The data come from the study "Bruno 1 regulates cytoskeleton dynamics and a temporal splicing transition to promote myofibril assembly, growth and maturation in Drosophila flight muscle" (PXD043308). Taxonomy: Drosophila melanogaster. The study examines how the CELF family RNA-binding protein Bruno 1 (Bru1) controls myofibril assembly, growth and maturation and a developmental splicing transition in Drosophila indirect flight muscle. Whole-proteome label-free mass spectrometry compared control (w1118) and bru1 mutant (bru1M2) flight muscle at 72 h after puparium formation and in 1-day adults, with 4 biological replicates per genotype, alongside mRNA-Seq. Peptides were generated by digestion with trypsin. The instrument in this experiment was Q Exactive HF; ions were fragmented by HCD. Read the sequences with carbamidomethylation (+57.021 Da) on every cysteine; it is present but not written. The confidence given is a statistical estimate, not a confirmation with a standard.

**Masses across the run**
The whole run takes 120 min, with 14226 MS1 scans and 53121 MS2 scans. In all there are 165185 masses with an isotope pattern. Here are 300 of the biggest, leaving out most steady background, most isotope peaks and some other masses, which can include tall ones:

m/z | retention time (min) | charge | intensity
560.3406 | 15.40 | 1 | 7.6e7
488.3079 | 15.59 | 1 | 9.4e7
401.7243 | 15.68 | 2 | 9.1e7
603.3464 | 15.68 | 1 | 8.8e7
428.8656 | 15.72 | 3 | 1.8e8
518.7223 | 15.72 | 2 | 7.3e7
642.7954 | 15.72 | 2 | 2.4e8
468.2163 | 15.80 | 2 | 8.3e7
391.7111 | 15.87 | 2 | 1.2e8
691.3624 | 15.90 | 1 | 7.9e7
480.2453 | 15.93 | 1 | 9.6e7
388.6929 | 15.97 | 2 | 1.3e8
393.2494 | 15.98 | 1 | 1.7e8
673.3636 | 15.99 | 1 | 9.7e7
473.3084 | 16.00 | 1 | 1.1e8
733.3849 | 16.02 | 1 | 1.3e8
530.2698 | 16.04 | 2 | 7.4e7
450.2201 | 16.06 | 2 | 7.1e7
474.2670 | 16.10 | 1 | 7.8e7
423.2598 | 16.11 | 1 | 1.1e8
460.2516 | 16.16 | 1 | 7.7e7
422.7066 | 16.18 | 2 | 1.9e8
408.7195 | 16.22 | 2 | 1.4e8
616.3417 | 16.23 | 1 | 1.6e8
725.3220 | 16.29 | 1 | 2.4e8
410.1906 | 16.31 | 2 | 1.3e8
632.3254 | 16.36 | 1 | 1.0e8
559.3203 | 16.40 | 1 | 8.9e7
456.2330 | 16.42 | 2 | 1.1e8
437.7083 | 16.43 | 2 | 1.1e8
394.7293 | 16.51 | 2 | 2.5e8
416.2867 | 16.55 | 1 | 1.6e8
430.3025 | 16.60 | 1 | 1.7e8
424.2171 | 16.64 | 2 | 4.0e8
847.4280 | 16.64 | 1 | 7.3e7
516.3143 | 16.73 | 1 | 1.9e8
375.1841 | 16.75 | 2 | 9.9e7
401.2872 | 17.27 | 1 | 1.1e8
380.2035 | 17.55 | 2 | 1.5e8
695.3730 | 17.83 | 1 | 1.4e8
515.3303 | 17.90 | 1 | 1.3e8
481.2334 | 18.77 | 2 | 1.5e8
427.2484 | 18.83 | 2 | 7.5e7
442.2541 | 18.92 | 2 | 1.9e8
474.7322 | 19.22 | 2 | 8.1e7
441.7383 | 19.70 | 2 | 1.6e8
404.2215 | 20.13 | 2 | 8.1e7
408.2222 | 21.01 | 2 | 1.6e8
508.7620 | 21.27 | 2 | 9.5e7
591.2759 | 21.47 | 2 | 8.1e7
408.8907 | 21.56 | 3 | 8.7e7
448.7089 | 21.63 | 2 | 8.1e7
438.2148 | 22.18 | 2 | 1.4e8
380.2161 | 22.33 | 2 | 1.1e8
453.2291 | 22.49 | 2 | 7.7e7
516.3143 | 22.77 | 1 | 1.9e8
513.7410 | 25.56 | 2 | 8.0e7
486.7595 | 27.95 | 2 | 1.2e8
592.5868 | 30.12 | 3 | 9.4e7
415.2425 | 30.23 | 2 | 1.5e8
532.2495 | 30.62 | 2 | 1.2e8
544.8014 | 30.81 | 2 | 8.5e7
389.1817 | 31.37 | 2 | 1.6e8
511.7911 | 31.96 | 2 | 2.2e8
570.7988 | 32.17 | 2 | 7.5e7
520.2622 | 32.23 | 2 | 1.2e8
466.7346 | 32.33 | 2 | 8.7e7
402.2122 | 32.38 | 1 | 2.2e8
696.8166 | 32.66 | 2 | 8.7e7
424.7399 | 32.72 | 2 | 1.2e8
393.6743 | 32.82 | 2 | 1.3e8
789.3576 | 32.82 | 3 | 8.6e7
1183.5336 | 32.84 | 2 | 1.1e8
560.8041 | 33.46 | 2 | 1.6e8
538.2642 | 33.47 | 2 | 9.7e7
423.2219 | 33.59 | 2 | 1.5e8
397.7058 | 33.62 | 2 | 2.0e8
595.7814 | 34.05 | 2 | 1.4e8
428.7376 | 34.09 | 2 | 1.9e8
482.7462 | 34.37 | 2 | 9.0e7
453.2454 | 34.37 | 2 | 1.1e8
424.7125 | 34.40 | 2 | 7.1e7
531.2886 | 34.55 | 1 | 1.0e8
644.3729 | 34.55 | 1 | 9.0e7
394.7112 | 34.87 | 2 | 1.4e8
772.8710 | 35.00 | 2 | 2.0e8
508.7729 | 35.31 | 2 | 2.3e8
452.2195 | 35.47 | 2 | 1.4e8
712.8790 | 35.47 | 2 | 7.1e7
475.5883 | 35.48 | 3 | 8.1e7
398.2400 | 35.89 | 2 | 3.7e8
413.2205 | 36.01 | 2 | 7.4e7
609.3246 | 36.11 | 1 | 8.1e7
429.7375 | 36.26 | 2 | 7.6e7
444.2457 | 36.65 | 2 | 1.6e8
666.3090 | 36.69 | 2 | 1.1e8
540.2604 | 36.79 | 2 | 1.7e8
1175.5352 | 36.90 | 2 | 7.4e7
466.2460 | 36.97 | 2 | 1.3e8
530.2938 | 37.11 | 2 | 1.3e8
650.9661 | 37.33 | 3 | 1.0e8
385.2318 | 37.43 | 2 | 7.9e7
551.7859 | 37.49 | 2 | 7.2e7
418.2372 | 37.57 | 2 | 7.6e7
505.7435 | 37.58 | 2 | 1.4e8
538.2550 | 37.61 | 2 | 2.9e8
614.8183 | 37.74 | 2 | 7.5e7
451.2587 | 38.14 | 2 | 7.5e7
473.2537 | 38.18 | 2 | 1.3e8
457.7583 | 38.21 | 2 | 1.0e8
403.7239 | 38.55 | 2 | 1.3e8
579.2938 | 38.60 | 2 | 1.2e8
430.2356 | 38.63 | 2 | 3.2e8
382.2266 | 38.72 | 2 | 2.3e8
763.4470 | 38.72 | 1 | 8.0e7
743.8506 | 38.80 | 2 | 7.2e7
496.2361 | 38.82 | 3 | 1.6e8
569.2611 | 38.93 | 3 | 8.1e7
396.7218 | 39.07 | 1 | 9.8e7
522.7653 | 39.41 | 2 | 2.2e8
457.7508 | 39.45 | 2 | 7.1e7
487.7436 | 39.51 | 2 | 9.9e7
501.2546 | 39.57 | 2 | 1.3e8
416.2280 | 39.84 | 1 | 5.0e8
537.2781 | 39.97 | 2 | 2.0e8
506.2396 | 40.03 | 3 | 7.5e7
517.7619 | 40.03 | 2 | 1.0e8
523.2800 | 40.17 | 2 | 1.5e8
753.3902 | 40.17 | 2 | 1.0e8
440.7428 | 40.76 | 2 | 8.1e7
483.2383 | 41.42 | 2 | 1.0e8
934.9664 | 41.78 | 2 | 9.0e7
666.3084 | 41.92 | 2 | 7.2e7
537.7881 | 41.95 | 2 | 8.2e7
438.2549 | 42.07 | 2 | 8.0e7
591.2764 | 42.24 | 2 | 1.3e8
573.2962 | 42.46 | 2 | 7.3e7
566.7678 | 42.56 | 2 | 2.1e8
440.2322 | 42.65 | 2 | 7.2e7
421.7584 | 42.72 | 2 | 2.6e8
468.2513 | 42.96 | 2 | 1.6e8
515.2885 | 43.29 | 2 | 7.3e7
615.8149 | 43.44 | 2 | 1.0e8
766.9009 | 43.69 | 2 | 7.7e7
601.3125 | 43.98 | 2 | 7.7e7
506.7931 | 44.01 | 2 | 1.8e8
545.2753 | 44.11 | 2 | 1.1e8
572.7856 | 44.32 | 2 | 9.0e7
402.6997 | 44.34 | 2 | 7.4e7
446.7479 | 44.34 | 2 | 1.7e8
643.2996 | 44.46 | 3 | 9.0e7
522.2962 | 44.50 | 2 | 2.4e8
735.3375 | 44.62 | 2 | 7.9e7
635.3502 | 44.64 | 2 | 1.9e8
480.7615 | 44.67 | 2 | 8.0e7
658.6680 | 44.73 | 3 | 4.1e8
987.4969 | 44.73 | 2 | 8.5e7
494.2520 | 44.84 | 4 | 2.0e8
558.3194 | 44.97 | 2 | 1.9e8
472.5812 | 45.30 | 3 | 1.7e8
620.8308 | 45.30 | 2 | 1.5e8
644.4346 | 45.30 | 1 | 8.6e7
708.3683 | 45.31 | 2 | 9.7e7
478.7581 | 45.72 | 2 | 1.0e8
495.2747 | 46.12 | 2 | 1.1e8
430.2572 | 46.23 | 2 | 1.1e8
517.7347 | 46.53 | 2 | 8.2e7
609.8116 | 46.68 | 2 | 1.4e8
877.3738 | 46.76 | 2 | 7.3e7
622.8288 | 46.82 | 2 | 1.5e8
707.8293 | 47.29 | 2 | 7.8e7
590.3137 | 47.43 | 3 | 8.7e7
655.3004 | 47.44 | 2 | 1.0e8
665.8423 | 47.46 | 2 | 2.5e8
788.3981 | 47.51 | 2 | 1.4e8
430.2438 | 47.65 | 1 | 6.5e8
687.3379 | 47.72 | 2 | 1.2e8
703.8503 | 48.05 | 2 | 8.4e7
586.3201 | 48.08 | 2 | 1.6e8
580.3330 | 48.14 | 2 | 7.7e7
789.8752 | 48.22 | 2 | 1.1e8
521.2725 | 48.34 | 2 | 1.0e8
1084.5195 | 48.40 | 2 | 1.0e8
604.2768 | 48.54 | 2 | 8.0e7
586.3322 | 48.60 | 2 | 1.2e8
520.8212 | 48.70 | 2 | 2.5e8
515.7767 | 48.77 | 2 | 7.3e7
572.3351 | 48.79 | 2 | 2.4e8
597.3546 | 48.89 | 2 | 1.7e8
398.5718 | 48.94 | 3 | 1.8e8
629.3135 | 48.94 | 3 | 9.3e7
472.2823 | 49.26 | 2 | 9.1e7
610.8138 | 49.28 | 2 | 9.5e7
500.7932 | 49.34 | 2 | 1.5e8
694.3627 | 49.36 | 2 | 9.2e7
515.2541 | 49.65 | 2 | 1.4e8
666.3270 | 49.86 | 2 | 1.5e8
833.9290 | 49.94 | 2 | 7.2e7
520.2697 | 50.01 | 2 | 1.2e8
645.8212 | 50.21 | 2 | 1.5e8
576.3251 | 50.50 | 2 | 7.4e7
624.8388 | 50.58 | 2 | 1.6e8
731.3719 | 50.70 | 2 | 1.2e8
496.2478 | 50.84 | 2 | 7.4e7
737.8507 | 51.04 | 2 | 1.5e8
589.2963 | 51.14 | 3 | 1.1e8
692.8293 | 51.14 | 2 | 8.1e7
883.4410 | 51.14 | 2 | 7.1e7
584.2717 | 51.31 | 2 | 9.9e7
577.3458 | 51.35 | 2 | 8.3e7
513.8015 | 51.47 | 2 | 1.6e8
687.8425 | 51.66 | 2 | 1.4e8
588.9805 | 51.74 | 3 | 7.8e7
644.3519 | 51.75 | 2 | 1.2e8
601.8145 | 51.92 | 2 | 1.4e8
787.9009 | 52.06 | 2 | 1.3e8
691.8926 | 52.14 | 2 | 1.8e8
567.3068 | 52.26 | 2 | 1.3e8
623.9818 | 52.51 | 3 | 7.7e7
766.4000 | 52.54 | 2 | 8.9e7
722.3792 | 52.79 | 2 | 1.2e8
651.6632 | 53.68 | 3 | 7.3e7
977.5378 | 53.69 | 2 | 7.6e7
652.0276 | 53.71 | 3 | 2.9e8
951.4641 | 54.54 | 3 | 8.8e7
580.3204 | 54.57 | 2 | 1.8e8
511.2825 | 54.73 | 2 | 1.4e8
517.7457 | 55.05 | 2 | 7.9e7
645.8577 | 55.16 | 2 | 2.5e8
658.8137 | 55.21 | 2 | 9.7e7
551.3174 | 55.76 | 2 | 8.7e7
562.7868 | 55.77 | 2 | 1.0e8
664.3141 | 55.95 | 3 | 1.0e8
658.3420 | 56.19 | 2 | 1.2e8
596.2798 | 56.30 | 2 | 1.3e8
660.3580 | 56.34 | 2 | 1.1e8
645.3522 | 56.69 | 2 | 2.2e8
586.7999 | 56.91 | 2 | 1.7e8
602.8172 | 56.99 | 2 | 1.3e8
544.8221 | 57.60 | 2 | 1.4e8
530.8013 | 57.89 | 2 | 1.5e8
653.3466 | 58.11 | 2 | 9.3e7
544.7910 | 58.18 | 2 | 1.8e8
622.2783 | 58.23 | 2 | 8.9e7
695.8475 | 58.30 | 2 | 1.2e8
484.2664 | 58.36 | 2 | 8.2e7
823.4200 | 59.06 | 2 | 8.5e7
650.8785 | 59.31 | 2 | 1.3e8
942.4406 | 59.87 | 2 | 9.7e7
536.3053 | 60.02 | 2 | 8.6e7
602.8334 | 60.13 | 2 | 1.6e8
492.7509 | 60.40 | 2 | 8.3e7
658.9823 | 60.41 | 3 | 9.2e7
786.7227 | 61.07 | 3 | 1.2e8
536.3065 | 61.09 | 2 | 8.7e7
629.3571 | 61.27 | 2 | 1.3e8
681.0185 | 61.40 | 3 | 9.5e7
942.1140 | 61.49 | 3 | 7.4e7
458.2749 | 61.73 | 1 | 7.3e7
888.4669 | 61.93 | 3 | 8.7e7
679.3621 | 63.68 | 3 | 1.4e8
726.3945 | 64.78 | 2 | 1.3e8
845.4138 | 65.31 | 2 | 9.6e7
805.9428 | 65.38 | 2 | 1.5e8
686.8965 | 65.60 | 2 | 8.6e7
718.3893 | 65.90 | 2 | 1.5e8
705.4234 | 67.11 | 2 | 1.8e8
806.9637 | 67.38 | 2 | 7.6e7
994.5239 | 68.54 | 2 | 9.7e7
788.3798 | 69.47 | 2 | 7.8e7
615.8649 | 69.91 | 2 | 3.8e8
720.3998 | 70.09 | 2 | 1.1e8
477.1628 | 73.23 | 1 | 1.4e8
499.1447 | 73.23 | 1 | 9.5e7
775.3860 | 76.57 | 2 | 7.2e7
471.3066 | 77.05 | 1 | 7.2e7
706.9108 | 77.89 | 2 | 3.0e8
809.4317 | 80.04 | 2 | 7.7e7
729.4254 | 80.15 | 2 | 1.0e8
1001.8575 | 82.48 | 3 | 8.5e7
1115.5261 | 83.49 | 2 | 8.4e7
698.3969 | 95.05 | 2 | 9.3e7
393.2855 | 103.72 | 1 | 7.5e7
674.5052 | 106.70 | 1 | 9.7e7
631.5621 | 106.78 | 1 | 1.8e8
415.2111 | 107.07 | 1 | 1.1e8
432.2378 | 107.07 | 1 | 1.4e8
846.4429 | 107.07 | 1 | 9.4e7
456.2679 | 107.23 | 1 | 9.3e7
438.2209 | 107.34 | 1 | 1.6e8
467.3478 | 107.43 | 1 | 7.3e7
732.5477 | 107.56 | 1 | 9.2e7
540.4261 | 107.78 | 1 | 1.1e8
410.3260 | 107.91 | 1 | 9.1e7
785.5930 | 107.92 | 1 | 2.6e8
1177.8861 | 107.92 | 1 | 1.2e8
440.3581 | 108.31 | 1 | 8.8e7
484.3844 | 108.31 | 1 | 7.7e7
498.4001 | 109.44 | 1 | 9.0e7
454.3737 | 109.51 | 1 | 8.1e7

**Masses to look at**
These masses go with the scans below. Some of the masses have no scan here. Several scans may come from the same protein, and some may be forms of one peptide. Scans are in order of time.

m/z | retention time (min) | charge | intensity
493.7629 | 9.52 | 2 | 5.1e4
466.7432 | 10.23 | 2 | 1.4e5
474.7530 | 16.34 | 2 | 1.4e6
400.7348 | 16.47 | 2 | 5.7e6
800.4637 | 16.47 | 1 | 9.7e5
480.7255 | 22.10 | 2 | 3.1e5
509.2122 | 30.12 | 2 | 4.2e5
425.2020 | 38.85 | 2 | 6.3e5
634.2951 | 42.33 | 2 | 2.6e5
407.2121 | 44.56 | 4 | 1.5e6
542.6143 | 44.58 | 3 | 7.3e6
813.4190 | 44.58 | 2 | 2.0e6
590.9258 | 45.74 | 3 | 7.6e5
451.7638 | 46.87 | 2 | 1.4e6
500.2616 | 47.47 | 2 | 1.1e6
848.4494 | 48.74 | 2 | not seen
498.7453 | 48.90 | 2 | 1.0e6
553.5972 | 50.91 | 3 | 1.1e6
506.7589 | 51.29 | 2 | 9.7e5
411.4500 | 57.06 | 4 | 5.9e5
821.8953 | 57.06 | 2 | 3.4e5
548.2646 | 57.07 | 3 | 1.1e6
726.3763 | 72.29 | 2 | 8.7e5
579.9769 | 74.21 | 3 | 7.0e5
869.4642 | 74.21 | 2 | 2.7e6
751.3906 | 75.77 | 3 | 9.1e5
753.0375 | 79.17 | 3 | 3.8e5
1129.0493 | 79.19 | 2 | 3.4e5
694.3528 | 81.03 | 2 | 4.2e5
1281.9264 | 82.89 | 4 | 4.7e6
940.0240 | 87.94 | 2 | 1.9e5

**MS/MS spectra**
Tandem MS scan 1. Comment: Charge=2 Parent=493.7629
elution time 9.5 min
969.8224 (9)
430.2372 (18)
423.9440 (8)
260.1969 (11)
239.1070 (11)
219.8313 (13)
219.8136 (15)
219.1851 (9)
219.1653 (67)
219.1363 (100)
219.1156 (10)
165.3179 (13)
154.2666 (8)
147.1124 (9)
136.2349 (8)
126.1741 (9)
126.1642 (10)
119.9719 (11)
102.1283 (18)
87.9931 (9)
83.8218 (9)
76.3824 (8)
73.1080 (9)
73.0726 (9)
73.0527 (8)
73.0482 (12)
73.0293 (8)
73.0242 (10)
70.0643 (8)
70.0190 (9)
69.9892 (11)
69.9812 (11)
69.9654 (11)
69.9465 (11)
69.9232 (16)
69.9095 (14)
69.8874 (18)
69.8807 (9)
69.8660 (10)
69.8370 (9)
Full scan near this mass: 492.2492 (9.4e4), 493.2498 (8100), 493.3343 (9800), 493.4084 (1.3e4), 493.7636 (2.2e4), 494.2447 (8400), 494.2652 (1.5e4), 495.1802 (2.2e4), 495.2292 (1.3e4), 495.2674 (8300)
Peptide: unknown

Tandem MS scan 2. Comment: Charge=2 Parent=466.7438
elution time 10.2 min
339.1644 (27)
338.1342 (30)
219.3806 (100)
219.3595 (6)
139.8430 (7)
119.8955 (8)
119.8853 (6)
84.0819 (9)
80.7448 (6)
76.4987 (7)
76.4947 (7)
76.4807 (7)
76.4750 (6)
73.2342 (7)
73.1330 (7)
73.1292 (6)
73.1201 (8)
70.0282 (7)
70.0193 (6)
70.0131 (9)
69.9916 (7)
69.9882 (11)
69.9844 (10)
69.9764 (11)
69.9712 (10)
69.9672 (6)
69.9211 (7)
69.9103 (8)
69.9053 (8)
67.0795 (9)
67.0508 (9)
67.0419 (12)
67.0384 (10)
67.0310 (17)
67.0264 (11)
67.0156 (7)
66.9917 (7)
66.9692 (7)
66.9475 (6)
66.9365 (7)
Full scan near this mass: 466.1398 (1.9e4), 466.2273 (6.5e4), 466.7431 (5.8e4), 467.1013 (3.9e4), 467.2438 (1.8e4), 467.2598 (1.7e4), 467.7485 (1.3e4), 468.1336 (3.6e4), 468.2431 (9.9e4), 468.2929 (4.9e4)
Peptide: no reliable match

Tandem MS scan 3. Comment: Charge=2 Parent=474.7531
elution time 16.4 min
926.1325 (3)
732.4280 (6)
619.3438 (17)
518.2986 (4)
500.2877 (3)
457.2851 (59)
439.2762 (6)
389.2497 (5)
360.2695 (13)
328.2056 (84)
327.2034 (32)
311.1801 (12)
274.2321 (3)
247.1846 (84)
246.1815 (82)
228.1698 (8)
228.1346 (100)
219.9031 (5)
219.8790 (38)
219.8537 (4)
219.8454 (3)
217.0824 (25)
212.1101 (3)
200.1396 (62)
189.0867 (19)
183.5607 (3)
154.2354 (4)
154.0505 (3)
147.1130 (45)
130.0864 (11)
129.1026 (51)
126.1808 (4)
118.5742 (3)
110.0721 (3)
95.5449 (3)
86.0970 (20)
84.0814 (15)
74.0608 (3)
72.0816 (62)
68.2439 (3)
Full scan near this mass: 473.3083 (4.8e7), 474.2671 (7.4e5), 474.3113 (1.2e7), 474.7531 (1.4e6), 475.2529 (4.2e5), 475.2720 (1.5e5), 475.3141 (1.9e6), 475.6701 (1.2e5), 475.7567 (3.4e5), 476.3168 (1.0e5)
Peptide: SETLEKNK (0.45); SELCRRK (0.20)
Annotated peaks for the leading candidate: 129.1026 (y1-H2O); 147.1130 (y1); 217.0824 (b2); 86.0970 (Imm-L/I); 189.0867 (a2); 84.0814 (Imm-K-NH3); 130.0864 (y1-NH3); 732.4280 (y6); 389.2497 (y3); 518.2986 (y4); 74.0608 (Imm-T); 500.2877 (y4-H2O)

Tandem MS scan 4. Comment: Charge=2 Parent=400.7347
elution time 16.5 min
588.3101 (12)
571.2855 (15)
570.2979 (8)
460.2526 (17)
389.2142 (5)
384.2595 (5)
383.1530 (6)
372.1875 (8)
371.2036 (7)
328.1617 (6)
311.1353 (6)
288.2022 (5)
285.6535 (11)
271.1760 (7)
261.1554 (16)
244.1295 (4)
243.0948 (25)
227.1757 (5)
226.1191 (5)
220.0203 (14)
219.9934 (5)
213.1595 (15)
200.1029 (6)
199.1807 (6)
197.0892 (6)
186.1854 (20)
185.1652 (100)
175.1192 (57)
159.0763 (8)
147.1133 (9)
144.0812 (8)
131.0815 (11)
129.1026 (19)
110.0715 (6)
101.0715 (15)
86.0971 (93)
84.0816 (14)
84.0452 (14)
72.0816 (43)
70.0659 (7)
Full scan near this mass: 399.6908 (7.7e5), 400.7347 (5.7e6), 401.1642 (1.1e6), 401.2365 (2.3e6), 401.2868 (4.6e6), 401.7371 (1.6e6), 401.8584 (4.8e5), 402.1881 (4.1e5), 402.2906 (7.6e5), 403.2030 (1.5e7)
Peptide: LVQAQNK (0.99)
Annotated peaks: 185.1652 (a2); 86.0971 (Imm-L/I); 72.0816 (Imm-V); 129.1026 (y1-H2O); 460.2526 (y4); 261.1554 (y2); 101.0715 (Imm-Q); 213.1595 (b2); 571.2855 (y5-NH3); 84.0452 (Imm-Q-NH3); 84.0816 (Imm-K-NH3); 588.3101 (y5); 147.1133 (y1); 372.1875 (y3-NH3); 371.2036 (y3-H2O); 200.1029 (internal QA); 328.1617 (internal QAQ); 389.2142 (y3); 244.1295 (y2-NH3)

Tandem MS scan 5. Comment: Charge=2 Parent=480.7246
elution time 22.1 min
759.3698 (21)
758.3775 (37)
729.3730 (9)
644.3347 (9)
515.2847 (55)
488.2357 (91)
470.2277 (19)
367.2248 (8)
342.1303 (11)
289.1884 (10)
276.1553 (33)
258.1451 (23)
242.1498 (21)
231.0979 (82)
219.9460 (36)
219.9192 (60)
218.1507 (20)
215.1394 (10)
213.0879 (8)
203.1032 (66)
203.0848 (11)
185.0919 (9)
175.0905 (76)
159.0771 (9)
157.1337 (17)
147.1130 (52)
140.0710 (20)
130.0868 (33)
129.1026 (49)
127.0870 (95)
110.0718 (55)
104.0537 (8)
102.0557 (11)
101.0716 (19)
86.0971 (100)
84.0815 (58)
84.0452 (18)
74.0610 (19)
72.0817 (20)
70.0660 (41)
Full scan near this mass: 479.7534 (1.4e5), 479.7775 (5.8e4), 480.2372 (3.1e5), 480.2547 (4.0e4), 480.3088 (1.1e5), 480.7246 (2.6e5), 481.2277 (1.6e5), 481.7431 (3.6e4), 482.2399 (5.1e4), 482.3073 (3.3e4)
Peptide: AMNEPEAAK (0.99)
Annotated peaks: 175.0905 (a2); 84.0815 (Imm-K-NH3); 515.2847 (y5); 147.1130 (y1); 129.1026 (y1-H2O); 70.0660 (Imm-P); 758.3775 (y7); 130.0868 (y1-NH3); 258.1451 (y5++); 218.1507 (y2); 84.0452 (Imm-E-H2O); 203.0848 (b2); 102.0557 (Imm-E); 289.1884 (y3); 644.3347 (y6); 104.0537 (Imm-M)

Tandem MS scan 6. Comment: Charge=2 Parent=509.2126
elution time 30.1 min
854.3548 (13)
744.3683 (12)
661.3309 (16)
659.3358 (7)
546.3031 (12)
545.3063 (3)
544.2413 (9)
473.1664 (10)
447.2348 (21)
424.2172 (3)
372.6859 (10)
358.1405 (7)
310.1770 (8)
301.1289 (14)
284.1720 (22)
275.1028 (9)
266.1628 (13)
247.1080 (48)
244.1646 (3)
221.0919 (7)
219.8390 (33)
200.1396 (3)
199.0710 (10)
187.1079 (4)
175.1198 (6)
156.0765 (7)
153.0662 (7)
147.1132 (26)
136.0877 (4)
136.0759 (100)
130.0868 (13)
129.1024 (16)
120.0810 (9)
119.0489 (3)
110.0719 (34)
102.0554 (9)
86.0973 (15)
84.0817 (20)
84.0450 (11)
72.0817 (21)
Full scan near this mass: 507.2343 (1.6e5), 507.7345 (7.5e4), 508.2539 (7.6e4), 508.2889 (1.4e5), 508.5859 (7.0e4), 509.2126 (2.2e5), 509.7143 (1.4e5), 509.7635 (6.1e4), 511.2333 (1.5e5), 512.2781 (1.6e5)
Peptide: YGEEDNYK (0.99)
Annotated peaks: 136.0759 (Imm-Y); 147.1132 (y1); 84.0817 (Imm-K-NH3); 129.1024 (y1-H2O); 130.0868 (y1-NH3); 854.3548 (y7); 84.0450 (Imm-E-H2O); 102.0554 (Imm-E); 310.1770 (y2); 221.0919 (b2); 424.2172 (y3)

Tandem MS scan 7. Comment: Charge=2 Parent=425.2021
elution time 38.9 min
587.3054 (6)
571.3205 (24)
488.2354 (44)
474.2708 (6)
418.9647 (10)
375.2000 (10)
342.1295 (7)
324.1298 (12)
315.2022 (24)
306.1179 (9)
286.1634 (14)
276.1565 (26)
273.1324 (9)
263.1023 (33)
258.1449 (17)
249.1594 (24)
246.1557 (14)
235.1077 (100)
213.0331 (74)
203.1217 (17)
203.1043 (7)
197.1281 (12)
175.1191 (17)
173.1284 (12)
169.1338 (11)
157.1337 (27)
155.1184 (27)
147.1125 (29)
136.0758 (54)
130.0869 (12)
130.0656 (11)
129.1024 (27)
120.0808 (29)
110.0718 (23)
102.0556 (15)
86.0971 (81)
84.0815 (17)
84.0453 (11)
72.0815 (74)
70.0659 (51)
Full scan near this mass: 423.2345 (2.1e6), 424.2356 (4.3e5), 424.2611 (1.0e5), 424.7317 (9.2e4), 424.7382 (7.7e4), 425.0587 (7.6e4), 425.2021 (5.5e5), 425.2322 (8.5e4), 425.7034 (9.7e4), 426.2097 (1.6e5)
Peptide: DFVPDEK (0.98)
Annotated peaks: 235.1077 (a2); 72.0815 (Imm-V); 70.0659 (Imm-P); 488.2354 (y4); 263.1023 (b2); 147.1125 (y1); 120.0808 (Imm-F); 129.1024 (y1-H2O); 276.1565 (y2); 258.1449 (y2-H2O); 84.0815 (Imm-K-NH3); 102.0556 (Imm-E); 197.1281 (internal VP); 130.0869 (y1-NH3); 84.0453 (Imm-E-H2O); 169.1338 (internal VP-CO); 342.1295 (internal PDE); 587.3054 (y5)

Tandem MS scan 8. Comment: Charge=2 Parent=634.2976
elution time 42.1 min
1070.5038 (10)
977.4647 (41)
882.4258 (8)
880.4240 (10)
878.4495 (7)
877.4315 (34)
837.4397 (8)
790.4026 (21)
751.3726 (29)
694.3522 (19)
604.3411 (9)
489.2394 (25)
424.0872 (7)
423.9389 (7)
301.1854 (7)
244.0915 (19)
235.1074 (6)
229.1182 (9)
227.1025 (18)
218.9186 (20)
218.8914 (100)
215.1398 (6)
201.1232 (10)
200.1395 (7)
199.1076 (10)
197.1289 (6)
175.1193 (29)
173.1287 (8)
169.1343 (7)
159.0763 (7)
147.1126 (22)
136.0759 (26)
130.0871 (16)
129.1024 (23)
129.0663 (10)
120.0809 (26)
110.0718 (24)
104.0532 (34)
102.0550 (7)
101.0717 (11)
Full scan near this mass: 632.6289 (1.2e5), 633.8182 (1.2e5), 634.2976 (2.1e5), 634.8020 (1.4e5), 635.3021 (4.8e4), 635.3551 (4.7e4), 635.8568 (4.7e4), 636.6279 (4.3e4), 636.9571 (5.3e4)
Peptide: GADFSGESTLQR (0.90); SAMPEGYVQER via the M+1 peak (0.05)
Annotated peaks for the leading candidate: 877.4315 (y8); 175.1193 (y1); 120.0809 (Imm-F); 790.4026 (y7); 244.0915 (b3); 101.0717 (a2); 129.0663 (b2); 604.3411 (y5); 102.0550 (Imm-E)

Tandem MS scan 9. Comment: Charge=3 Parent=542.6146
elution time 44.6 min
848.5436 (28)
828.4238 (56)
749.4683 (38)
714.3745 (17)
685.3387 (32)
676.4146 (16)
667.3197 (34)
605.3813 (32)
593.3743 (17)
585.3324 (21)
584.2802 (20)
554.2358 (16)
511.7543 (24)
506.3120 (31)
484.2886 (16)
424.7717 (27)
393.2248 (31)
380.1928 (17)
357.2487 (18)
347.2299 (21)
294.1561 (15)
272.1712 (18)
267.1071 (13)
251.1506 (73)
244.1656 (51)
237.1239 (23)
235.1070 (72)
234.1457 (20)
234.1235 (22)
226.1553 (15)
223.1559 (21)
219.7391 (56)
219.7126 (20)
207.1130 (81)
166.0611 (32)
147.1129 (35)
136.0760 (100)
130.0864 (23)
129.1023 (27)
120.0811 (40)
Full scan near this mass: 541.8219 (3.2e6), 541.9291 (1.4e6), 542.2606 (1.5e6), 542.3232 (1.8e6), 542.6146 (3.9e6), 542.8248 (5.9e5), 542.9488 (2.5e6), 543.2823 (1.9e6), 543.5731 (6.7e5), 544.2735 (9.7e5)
Peptide: IHEGFTLNETHLSK (0.99)
Annotated peaks: 251.1506 (b2); 828.4238 (y7); 120.0811 (Imm-F); 147.1129 (y1); 667.3197 (b6-H2O); 685.3387 (b6); 129.1023 (y1-H2O); 130.0864 (y1-NH3); 223.1559 (a2); 585.3324 (y5); 347.2299 (y3); 234.1457 (y2); 584.2802 (b5); 380.1928 (b3); 714.3745 (y6); 484.2886 (y4)

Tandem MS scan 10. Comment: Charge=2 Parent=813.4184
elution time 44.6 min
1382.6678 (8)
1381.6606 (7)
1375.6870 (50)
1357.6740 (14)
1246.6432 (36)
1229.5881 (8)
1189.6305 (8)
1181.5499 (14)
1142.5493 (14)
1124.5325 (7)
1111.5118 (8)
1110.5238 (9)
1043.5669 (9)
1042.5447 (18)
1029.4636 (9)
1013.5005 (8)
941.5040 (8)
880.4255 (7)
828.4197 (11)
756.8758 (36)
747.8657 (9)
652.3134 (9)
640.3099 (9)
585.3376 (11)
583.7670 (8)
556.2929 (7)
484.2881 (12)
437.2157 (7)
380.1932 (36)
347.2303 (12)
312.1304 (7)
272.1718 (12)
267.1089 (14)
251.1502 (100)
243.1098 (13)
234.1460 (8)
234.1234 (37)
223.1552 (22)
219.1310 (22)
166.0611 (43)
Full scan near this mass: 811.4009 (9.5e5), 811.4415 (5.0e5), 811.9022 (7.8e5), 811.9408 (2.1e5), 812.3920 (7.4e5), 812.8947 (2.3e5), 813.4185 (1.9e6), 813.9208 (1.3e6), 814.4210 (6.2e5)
Same neutral mass as scan 9, at another charge and at about the same time. Shared peaks include scan 9's b2, b3, y2, y3, y4, y5 and y7.
Peptide: IHEGFTLNETHLSK (0.99)
Annotated peaks: 251.1502 (b2); 1375.6870 (y12); 1246.6432 (y11); 380.1932 (b3); 756.8758 (y13++); 223.1552 (a2); 1042.5447 (y9); 267.1089 (internal HE); 1142.5493 (b10); 1357.6740 (y12-H2O); 484.2881 (y4); 347.2303 (y3); 585.3376 (y5); 828.4197 (y7); 640.3099 (b11++); 747.8657 (y13-H2O++); 941.5040 (y8); 234.1460 (y2); 1189.6305 (y10); 1124.5325 (b10-H2O); 437.2157 (b4)
Probably co-isolated: NQSLATEIDNHEPR, 2+, precursor 812.39. Ions: 243.1098 (b2); 272.1718 (y2); 652.3134 (y5); 880.4255 (y7); 1110.5238 (y9); 1181.5499 (y10)

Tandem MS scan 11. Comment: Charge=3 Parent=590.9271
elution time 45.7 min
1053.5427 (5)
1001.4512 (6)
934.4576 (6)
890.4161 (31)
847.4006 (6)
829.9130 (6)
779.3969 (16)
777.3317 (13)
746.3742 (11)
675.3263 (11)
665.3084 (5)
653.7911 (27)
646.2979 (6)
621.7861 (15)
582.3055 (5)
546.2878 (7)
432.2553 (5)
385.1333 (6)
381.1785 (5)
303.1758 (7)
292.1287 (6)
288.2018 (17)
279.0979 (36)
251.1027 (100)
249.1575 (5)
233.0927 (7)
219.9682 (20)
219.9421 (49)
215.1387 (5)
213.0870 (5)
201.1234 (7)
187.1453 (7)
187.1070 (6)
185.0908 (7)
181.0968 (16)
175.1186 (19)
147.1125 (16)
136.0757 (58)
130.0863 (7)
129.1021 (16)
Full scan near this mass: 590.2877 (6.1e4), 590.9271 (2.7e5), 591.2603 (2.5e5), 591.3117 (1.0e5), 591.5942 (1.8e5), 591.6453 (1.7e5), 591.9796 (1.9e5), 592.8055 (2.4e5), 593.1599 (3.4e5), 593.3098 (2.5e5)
Peptide: DYVSPDGDYLHQSM(+15.99)K (0.90)
Annotated peaks: 251.1027 (a2); 136.0757 (Imm-Y); 279.0979 (b2); 653.7911 (y11++); 147.1125 (y1); 129.1021 (y1-H2O); 185.0908 (internal SP); 130.0863 (y1-NH3); 187.1070 (internal VS); 385.1333 (internal PDGD); 646.2979 (y5); 381.1785 (y3); 213.0870 (internal PD)

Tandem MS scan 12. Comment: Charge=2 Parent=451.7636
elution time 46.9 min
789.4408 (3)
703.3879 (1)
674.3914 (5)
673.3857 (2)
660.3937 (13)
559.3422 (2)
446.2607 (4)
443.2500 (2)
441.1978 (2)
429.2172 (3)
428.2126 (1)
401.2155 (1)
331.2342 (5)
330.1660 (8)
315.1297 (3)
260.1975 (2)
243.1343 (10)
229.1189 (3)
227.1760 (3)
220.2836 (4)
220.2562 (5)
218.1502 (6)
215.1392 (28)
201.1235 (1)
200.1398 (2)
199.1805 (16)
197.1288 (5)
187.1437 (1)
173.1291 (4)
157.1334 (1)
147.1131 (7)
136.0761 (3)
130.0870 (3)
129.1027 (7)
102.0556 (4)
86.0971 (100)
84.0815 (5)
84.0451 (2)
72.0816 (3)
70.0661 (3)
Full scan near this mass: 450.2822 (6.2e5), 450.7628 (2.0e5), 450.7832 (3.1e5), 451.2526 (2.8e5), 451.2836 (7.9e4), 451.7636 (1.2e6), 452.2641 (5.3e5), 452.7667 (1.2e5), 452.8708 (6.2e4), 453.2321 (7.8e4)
Peptide: LETLDLAK (0.99)
Annotated peaks: 86.0971 (Imm-L/I); 215.1392 (a2); 660.3937 (y6); 243.1343 (b2); 330.1660 (internal TLD); 147.1131 (y1); 129.1027 (y1-H2O); 218.1502 (y2); 331.2342 (y3); 84.0815 (Imm-K-NH3); 446.2607 (y4); 102.0556 (Imm-E); 130.0870 (y1-NH3); 229.1189 (internal LD); 789.4408 (y7); 200.1398 (y2-H2O); 84.0451 (Imm-E-H2O); 443.2500 (parent-NH3++); 559.3422 (y5); 201.1235 (y2-NH3)

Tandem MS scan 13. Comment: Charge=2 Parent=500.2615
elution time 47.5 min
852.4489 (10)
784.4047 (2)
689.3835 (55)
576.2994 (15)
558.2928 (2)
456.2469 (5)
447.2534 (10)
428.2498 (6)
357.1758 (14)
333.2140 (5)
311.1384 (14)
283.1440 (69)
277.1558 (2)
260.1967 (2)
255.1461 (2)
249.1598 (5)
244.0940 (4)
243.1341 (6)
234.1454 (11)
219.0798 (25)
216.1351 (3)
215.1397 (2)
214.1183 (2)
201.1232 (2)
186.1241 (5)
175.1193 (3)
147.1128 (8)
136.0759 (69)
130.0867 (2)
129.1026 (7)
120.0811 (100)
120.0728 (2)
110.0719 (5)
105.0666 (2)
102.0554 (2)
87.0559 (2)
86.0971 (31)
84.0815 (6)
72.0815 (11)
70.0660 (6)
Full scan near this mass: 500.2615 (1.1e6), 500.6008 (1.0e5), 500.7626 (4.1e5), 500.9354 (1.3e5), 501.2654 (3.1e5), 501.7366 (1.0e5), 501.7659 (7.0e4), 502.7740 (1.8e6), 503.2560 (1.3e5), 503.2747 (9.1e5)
Peptide: FYLENVSK (0.99)
Annotated peaks: 120.0811 (Imm-F); 283.1440 (a2); 136.0759 (Imm-Y); 689.3835 (y6); 86.0971 (Imm-L/I); 576.2994 (y5); 357.1758 (internal LEN); 311.1384 (b2); 72.0815 (Imm-V); 234.1454 (y2); 852.4489 (y7); 447.2534 (y4); 147.1128 (y1); 129.1026 (y1-H2O); 243.1341 (internal LE); 84.0815 (Imm-K-NH3); 249.1598 (internal YL-CO); 456.2469 (internal LENV); 333.2140 (y3); 186.1241 (internal NV-CO); 244.0940 (internal EN); 216.1351 (y2-H2O); 130.0867 (y1-NH3); 277.1558 (internal YL); 214.1183 (internal NV); 215.1397 (internal LE-CO); 102.0554 (Imm-E); 558.2928 (y5-H2O); 87.0559 (Imm-N)

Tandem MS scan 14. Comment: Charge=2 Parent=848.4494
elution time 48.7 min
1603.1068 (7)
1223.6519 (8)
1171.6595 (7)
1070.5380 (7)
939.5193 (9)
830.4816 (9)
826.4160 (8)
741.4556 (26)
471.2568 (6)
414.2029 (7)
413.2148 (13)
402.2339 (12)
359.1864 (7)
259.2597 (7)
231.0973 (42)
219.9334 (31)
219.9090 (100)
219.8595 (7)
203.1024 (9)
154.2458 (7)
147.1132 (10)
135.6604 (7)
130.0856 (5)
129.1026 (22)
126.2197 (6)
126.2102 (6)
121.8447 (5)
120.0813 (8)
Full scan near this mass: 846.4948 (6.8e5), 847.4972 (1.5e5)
Peptide: TEIQGLNIHYIHEK via the M+1 peak (0.90)
Annotated peaks: 231.0973 (b2); 129.1026 (y1-H2O); 413.2148 (y3); 147.1132 (y1); 203.1024 (a2); 1223.6519 (y10); 826.4160 (y6); 130.0856 (y1-NH3)

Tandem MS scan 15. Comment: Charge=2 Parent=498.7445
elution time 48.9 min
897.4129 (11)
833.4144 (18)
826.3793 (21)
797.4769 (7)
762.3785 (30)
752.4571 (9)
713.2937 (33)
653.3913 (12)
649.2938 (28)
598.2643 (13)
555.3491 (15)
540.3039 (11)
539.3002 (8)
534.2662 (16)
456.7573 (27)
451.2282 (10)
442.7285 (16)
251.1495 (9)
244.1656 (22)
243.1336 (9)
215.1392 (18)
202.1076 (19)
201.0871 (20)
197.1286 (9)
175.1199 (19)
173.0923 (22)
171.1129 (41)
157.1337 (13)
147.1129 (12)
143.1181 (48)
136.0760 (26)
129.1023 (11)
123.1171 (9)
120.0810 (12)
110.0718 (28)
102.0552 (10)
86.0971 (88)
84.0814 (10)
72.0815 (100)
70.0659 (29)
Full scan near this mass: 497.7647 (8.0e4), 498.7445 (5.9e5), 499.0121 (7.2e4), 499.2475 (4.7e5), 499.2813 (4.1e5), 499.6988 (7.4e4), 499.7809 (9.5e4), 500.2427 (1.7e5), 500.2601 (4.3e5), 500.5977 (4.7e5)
Peptide: VALDM(+15.99)FER (0.99)
Annotated peaks: 72.0815 (Imm-V); 86.0971 (Imm-L/I); 143.1181 (a2); 171.1129 (b2); 713.2937 (y5); 762.3785 (y6-CH4SO); 649.2938 (y5-CH4SO); 826.3793 (y6); 175.1199 (y1); 833.4144 (y7-CH4SO); 534.2662 (y4-CH4SO); 598.2643 (y4); 120.0810 (Imm-F); 897.4129 (y7); 451.2282 (y3); 102.0552 (Imm-E)

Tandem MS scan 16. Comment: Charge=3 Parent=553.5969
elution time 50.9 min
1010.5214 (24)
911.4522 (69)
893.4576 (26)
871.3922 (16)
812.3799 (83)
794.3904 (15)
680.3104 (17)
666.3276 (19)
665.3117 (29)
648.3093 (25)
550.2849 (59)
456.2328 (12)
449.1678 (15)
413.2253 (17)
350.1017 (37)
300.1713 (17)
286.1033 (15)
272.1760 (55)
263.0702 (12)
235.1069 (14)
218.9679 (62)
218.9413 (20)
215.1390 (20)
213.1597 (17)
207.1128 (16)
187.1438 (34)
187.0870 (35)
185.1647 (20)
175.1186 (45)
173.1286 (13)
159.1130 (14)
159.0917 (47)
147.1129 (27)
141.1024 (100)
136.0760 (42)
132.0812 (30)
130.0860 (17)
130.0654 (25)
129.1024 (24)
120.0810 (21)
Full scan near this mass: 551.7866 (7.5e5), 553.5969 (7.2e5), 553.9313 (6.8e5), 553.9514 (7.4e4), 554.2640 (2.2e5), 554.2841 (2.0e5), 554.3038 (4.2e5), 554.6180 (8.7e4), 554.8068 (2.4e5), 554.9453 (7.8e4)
Peptide: LWSDM(+15.99)VVFDHTHR (0.99)
Annotated peaks: 812.3799 (y6); 911.4522 (y7); 550.2849 (y4); 272.1760 (a2); 159.0917 (Imm-W); 175.1186 (y1); 350.1017 (internal SDM(+15.99)); 665.3117 (y5); 648.3093 (y11-CH4SO++); 1010.5214 (y8); 120.0810 (Imm-F); 300.1713 (b2); 680.3104 (y11++); 413.2253 (y3); 449.1678 (internal SDM(+15.99)V); 263.0702 (internal DM(+15.99)); 456.2328 (y7++)

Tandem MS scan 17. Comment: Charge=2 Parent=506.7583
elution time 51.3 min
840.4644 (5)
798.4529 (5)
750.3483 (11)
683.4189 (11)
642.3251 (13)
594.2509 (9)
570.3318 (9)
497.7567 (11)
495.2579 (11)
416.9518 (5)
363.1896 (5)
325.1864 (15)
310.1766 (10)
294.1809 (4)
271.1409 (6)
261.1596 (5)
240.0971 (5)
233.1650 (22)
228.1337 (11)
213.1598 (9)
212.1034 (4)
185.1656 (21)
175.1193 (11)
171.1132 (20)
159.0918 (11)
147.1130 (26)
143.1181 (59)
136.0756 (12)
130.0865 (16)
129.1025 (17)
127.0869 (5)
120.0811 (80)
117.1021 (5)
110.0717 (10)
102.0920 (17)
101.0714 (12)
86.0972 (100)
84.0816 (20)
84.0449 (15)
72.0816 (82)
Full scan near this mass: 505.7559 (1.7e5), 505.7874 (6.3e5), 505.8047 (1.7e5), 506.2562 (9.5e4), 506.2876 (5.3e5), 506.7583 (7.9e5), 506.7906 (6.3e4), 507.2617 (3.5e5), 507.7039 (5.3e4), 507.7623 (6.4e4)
Peptide: QELFNSFK (0.99)
Annotated peaks: 86.0972 (Imm-L/I); 120.0811 (Imm-F); 147.1130 (y1); 84.0816 (Imm-K-NH3); 129.1025 (y1-H2O); 130.0865 (y1-NH3); 84.0449 (Imm-E-H2O); 642.3251 (y5); 101.0714 (a1); 495.2579 (y4); 497.7567 (parent-H2O++); 240.0971 (b2-H2O); 294.1809 (y2)

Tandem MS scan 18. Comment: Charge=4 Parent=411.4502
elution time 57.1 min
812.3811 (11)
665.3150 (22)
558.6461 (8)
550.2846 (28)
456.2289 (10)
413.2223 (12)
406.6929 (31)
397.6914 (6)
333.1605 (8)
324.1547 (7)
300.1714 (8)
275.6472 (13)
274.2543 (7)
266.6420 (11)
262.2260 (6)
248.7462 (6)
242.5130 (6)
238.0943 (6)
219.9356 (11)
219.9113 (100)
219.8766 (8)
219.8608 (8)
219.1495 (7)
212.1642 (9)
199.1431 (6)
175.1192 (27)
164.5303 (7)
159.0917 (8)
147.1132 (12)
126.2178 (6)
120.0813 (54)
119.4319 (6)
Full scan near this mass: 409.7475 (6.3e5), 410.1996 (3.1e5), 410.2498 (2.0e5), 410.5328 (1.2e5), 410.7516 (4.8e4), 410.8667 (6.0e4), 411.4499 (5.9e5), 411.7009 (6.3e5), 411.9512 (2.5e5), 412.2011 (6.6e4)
Relative to scan 16, the neutral mass is about 16.00 Da lighter. Shared peaks include scan 16's b2, y1, y3, y4, y5, y6 and y7++.
Peptide: LWSDMVVFDHTHR (0.99)
Annotated peaks: 120.0813 (Imm-F); 406.6929 (y6++); 550.2846 (y4); 175.1192 (y1); 665.3150 (y5); 275.6472 (y4++); 413.2223 (y3); 812.3811 (y6); 266.6420 (y4-H2O++); 456.2289 (y7++); 300.1714 (b2); 333.1605 (y5++); 159.0917 (Imm-W); 324.1547 (y5-H2O++); 199.1431 (internal VV); 397.6914 (y6-H2O++)

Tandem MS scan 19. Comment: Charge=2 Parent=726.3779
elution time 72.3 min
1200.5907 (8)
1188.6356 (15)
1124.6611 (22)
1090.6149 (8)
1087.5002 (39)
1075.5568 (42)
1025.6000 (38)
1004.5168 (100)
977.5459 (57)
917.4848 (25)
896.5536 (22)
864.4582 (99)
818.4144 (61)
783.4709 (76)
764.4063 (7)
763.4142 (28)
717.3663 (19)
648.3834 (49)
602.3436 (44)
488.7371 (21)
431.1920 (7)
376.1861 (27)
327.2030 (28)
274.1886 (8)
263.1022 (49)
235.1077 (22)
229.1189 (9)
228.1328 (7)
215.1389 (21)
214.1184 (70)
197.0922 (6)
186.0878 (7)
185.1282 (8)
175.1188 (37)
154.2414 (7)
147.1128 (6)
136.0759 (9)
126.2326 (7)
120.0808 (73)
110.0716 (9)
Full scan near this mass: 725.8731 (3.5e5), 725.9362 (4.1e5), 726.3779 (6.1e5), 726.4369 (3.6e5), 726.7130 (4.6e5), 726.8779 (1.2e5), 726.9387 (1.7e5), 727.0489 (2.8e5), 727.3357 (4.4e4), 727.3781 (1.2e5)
Peptide: FDLASVTDWQLR via the M+1 peak (0.90)
Annotated peaks: 1004.5168 (y8); 120.0808 (Imm-F); 818.4144 (y6); 263.1022 (b2); 602.3436 (y4); 1075.5568 (y9); 175.1188 (y1); 376.1861 (b3); 917.4848 (y7); 235.1077 (a2); 717.3663 (y5); 1188.6356 (y10); 229.1189 (internal DL); 185.1282 (internal LA)

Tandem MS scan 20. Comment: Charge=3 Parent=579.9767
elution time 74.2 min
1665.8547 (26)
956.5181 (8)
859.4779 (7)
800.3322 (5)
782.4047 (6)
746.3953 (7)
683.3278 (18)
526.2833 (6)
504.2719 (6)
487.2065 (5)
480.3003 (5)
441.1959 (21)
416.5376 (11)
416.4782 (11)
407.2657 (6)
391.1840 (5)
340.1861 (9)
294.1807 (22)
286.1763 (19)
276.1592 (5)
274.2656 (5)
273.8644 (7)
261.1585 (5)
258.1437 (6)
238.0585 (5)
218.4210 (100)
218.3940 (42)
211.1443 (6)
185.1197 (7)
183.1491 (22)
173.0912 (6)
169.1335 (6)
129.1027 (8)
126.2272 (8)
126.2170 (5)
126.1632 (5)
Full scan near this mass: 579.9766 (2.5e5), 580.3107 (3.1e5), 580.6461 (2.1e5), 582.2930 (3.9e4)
Peptide: PVDELEVPLELIDEK (0.99)
Annotated peaks: 441.1959 (b4); 683.3278 (b6); 340.1861 (internal PLE); 956.5181 (y8); 129.1027 (y1-H2O); 746.3953 (y6); 859.4779 (y7); 169.1335 (a2); 258.1437 (y2-H2O); 782.4047 (b7); 504.2719 (y4); 391.1840 (y3); 487.2065 (internal DELE); 276.1592 (y2)

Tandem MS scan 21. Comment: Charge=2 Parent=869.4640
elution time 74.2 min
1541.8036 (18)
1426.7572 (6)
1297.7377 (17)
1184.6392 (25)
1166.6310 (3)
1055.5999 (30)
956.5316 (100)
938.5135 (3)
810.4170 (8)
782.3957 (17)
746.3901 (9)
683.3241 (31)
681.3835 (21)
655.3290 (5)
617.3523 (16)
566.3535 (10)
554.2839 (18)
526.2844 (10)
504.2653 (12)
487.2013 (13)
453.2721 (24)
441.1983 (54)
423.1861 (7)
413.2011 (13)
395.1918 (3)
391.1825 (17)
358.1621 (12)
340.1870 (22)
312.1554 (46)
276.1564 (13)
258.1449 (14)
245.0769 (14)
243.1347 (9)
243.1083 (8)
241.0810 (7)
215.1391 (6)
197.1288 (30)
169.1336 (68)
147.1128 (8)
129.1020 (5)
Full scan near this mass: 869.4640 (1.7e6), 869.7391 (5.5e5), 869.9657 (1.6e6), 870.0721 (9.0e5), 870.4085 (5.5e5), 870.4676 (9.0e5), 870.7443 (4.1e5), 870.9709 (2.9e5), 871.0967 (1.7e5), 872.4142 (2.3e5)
The same neutral mass as scan 20, at another charge and at about the same time. The peaks in common include scan 20's b4, b6, b7, y2, y3, y4, y6 and y8.
Peptide: PVDELEVPLELIDEK (0.99)
Annotated peaks: 956.5316 (y8); 169.1336 (a2); 441.1983 (b4); 312.1554 (b3); 683.3241 (b6); 197.1288 (b2); 1055.5999 (y9); 1184.6392 (y10); 453.2721 (internal PLEL); 340.1870 (internal PLE); 681.3835 (internal PLELID); 554.2839 (b5); 1541.8036 (y13); 1297.7377 (y11); 391.1825 (y3); 782.3957 (b7); 617.3523 (y5); 258.1449 (y2-H2O); 245.0769 (internal DE); 276.1564 (y2); 413.2011 (a4); 487.2013 (internal DELE); 358.1621 (internal DEL); 504.2653 (y4); 526.2844 (a5); 566.3535 (internal PLELI); 243.1347 (internal EL); 746.3901 (y6); 147.1128 (y1); 423.1861 (b4-H2O); 215.1391 (internal EL-CO); 1426.7572 (y12); 655.3290 (a6); 129.1020 (y1-H2O); 938.5135 (y8-H2O); 1166.6310 (y10-H2O)

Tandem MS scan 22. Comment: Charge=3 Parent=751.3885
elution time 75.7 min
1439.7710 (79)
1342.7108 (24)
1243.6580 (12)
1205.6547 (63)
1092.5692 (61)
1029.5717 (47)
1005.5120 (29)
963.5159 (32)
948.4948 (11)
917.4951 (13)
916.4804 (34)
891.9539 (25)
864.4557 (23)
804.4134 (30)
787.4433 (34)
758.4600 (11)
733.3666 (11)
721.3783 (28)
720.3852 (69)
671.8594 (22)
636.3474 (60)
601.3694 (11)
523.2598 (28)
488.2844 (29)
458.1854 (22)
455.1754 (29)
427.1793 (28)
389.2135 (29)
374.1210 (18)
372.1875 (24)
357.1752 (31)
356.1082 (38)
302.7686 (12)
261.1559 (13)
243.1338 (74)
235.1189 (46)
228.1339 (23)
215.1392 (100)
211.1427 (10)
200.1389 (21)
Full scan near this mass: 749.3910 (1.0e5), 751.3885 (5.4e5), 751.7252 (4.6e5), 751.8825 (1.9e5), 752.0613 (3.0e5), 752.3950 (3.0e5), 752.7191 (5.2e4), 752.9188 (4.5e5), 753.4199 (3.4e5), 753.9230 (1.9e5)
Peptide: IENLDDLPHLEVLDISFNR (0.99)
Annotated peaks: 215.1392 (a2); 1439.7710 (y12); 243.1338 (b2); 720.3852 (y12++); 1205.6547 (y10); 1092.5692 (y9); 636.3474 (y5); 235.1189 (internal PH); 963.5159 (y8); 357.1752 (b3); 1005.5120 (y17++); 523.2598 (y4); 891.9539 (y15++); 1342.7108 (y11); 228.1339 (internal NL); 864.4557 (y7); 458.1854 (internal NLDD); 671.8594 (y11++); 200.1389 (internal NL-CO); 733.3666 (y6-H2O); 948.4948 (y16++); 211.1427 (internal LP)

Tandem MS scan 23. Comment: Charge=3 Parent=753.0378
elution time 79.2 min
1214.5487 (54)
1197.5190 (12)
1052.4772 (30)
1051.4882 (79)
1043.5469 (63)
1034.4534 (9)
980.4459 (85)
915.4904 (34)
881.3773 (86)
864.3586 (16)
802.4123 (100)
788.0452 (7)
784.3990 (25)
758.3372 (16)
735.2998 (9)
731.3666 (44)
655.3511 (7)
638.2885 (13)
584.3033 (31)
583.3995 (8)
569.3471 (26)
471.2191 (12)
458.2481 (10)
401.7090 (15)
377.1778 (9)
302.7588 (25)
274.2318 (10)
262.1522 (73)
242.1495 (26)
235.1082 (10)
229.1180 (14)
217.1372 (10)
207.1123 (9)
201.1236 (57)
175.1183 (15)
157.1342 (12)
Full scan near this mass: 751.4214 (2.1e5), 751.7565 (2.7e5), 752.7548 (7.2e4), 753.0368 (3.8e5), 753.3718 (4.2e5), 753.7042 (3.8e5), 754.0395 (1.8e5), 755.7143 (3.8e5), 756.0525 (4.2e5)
Peptide: SPSQALFALQYAVENNFDSR (0.98)
Annotated peaks: 802.4123 (b8); 881.3773 (y7); 980.4459 (y8); 1051.4882 (y9); 262.1522 (y2); 1043.5469 (b10); 201.1236 (internal VE-CO); 1214.5487 (y10); 731.3666 (b7); 915.4904 (b9); 584.3033 (b6); 242.1495 (internal LQ); 784.3990 (b8-H2O); 864.3586 (y7-NH3); 175.1183 (y1); 229.1180 (internal VE); 638.2885 (y5); 471.2191 (b5); 1197.5190 (y10-NH3); 235.1082 (internal YA); 207.1123 (internal YA-CO); 377.1778 (y3); 735.2998 (y6-NH3); 1034.4534 (y9-NH3)

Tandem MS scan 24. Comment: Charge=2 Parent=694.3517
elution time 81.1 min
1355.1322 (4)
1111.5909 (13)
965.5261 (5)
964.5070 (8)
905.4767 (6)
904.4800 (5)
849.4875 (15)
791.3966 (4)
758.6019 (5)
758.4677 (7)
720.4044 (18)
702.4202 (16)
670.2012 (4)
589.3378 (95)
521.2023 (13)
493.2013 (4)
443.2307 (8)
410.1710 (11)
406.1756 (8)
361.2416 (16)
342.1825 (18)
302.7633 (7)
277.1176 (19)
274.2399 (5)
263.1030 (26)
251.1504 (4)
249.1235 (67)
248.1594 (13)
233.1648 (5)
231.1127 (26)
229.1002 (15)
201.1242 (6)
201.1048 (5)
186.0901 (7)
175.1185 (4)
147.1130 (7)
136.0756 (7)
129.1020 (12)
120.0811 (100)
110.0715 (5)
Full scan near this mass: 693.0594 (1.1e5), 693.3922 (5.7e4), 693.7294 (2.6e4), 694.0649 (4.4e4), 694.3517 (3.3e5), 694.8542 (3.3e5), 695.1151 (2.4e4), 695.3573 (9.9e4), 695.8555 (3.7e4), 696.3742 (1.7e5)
Peptide: EFFDFIPMLTK (0.99)
Annotated peaks: 120.0811 (Imm-F); 589.3378 (y5); 249.1235 (a2); 263.1030 (internal FD); 277.1176 (b2); 342.1825 (internal IPM); 361.2416 (y3); 702.4202 (y6); 229.1002 (internal PM); 849.4875 (y7); 521.2023 (b4-H2O); 248.1594 (y2); 1111.5909 (y9); 129.1020 (y1-H2O); 410.1710 (internal FFD); 443.2307 (internal PMLT); 964.5070 (y8); 406.1756 (b3-H2O); 147.1130 (y1); 201.1048 (internal PM-CO)

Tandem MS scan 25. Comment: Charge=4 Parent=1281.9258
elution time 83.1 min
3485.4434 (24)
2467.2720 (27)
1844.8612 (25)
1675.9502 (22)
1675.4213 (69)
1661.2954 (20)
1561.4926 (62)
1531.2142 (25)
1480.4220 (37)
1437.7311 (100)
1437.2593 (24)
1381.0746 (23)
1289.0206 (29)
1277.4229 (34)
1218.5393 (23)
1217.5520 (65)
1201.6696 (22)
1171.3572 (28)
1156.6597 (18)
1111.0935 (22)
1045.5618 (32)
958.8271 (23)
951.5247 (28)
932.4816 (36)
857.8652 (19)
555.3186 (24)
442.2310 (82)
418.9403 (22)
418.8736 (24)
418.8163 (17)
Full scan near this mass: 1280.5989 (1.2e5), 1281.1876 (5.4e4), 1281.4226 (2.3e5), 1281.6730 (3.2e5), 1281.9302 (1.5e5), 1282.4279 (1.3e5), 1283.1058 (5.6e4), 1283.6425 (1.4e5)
Peptide: no reliable match

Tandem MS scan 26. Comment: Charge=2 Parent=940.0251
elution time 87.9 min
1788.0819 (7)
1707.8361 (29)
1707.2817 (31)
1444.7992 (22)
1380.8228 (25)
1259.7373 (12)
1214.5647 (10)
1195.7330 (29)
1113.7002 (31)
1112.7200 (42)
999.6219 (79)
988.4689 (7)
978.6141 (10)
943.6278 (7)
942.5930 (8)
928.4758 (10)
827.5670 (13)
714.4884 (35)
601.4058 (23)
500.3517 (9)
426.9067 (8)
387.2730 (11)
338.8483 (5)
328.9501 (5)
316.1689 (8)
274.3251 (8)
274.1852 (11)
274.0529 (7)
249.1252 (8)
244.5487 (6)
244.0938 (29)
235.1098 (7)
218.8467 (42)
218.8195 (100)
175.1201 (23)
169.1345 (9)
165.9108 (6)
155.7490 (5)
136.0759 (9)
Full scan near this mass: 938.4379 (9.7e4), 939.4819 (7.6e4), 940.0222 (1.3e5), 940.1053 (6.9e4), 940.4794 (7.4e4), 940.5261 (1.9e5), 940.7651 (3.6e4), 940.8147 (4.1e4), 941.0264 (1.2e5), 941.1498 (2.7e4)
Peptide: VSFTGQM(+15.99)LGDILTLLVR (0.99)
Annotated peaks: 999.6219 (y9); 1112.7200 (y10); 714.4884 (y6); 1195.7330 (y11-CH4SO); 1380.8228 (y13-CH4SO); 175.1201 (y1); 601.4058 (y5); 1444.7992 (y13); 827.5670 (y7); 1259.7373 (y11); 274.1852 (y2); 387.2730 (y3); 500.3517 (y4); 316.1689 (b3-H2O); 942.5930 (y8); 988.4689 (b10-CH4SO)

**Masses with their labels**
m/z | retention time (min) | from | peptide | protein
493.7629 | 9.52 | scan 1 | unknown | -
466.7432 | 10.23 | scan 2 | unknown | -
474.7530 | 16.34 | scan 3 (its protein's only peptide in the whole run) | SETLEKNK (only a guess) | Uncharacterized protein (Q9VU21), if the peptide is right (rests on one peptide)
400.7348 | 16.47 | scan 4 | LVQAQNK | mRpL40
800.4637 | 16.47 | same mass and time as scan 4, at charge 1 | LVQAQNK | mRpL40
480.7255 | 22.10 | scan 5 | AMNEPEAAK | sds22
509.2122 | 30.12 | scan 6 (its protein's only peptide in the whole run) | YGEEDNYK | GM16226p (Q9VJ60) (rests on one peptide)
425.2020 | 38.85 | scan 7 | DFVPDEK | Jheh3
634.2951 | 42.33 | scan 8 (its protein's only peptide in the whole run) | GADFSGESTLQR | axo (rests on one peptide)
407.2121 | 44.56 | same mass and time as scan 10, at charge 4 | IHEGFTLNETHLSK | Ptcd3
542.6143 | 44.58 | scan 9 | IHEGFTLNETHLSK | Ptcd3
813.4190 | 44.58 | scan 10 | IHEGFTLNETHLSK | Ptcd3
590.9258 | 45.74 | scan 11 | DYVSPDGDYLHQSM(+15.99)K | mRpL40
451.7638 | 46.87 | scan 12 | LETLDLAK | sds22
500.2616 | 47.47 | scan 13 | FYLENVSK | Jheh3
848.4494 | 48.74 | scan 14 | TEIQGLNIHYIHEK via the M+1 peak | Jheh3
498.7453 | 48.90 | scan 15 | VALDM(+15.99)FER | Ptcd3
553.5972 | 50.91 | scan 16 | LWSDM(+15.99)VVFDHTHR | Ptcd3
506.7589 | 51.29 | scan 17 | QELFNSFK | Jheh3
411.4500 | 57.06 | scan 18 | LWSDMVVFDHTHR | Ptcd3
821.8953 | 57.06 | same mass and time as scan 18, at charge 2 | LWSDMVVFDHTHR | Ptcd3
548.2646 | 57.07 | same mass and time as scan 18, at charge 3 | LWSDMVVFDHTHR | Ptcd3
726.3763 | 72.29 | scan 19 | FDLASVTDWQLR via the M+1 peak | Jheh3
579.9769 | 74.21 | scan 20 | PVDELEVPLELIDEK | mRpL40
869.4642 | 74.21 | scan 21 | PVDELEVPLELIDEK | mRpL40
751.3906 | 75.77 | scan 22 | IENLDDLPHLEVLDISFNR | sds22
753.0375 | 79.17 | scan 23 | SPSQALFALQYAVENNFDSR | Ptcd3
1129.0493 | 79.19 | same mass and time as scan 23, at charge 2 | SPSQALFALQYAVENNFDSR | Ptcd3
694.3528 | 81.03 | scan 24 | EFFDFIPMLTK | Jheh3
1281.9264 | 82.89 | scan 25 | unknown | -
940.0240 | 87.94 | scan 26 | VSFTGQM(+15.99)LGDILTLLVR | Ptcd3

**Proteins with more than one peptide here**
- Scans 4, 11, 20 and 21: 3 peptides of Large ribosomal subunit protein mL40 (mRpL40, Q9VGP7). These scans cover residues 76-90, 133-139 and 178-192 of its 196 residues.
- Scans 5, 12 and 22: 3 peptides of Dynein axonemal assembly factor 1 homolog (sds22, Q9U3W5). These scans cover residues 7-15, 98-116 and 239-246 of its 326 residues.
- Scans 7, 13, 14, 17, 19 and 24: 6 peptides of Epoxide hydrolase (Jheh3, A0A023SGM0). These scans cover residues 50-56, 119-126, 130-143, 169-179, 381-388 and 411-422 of its 468 residues.
- Scans 9, 10, 15, 16, 18, 23 and 26: 5 peptides of Small ribosomal subunit protein mS39 (Ptcd3, A1Z9A8). These scans cover residues 481-493, 526-533, 544-560, 602-621 and 627-640 of its 652 residues.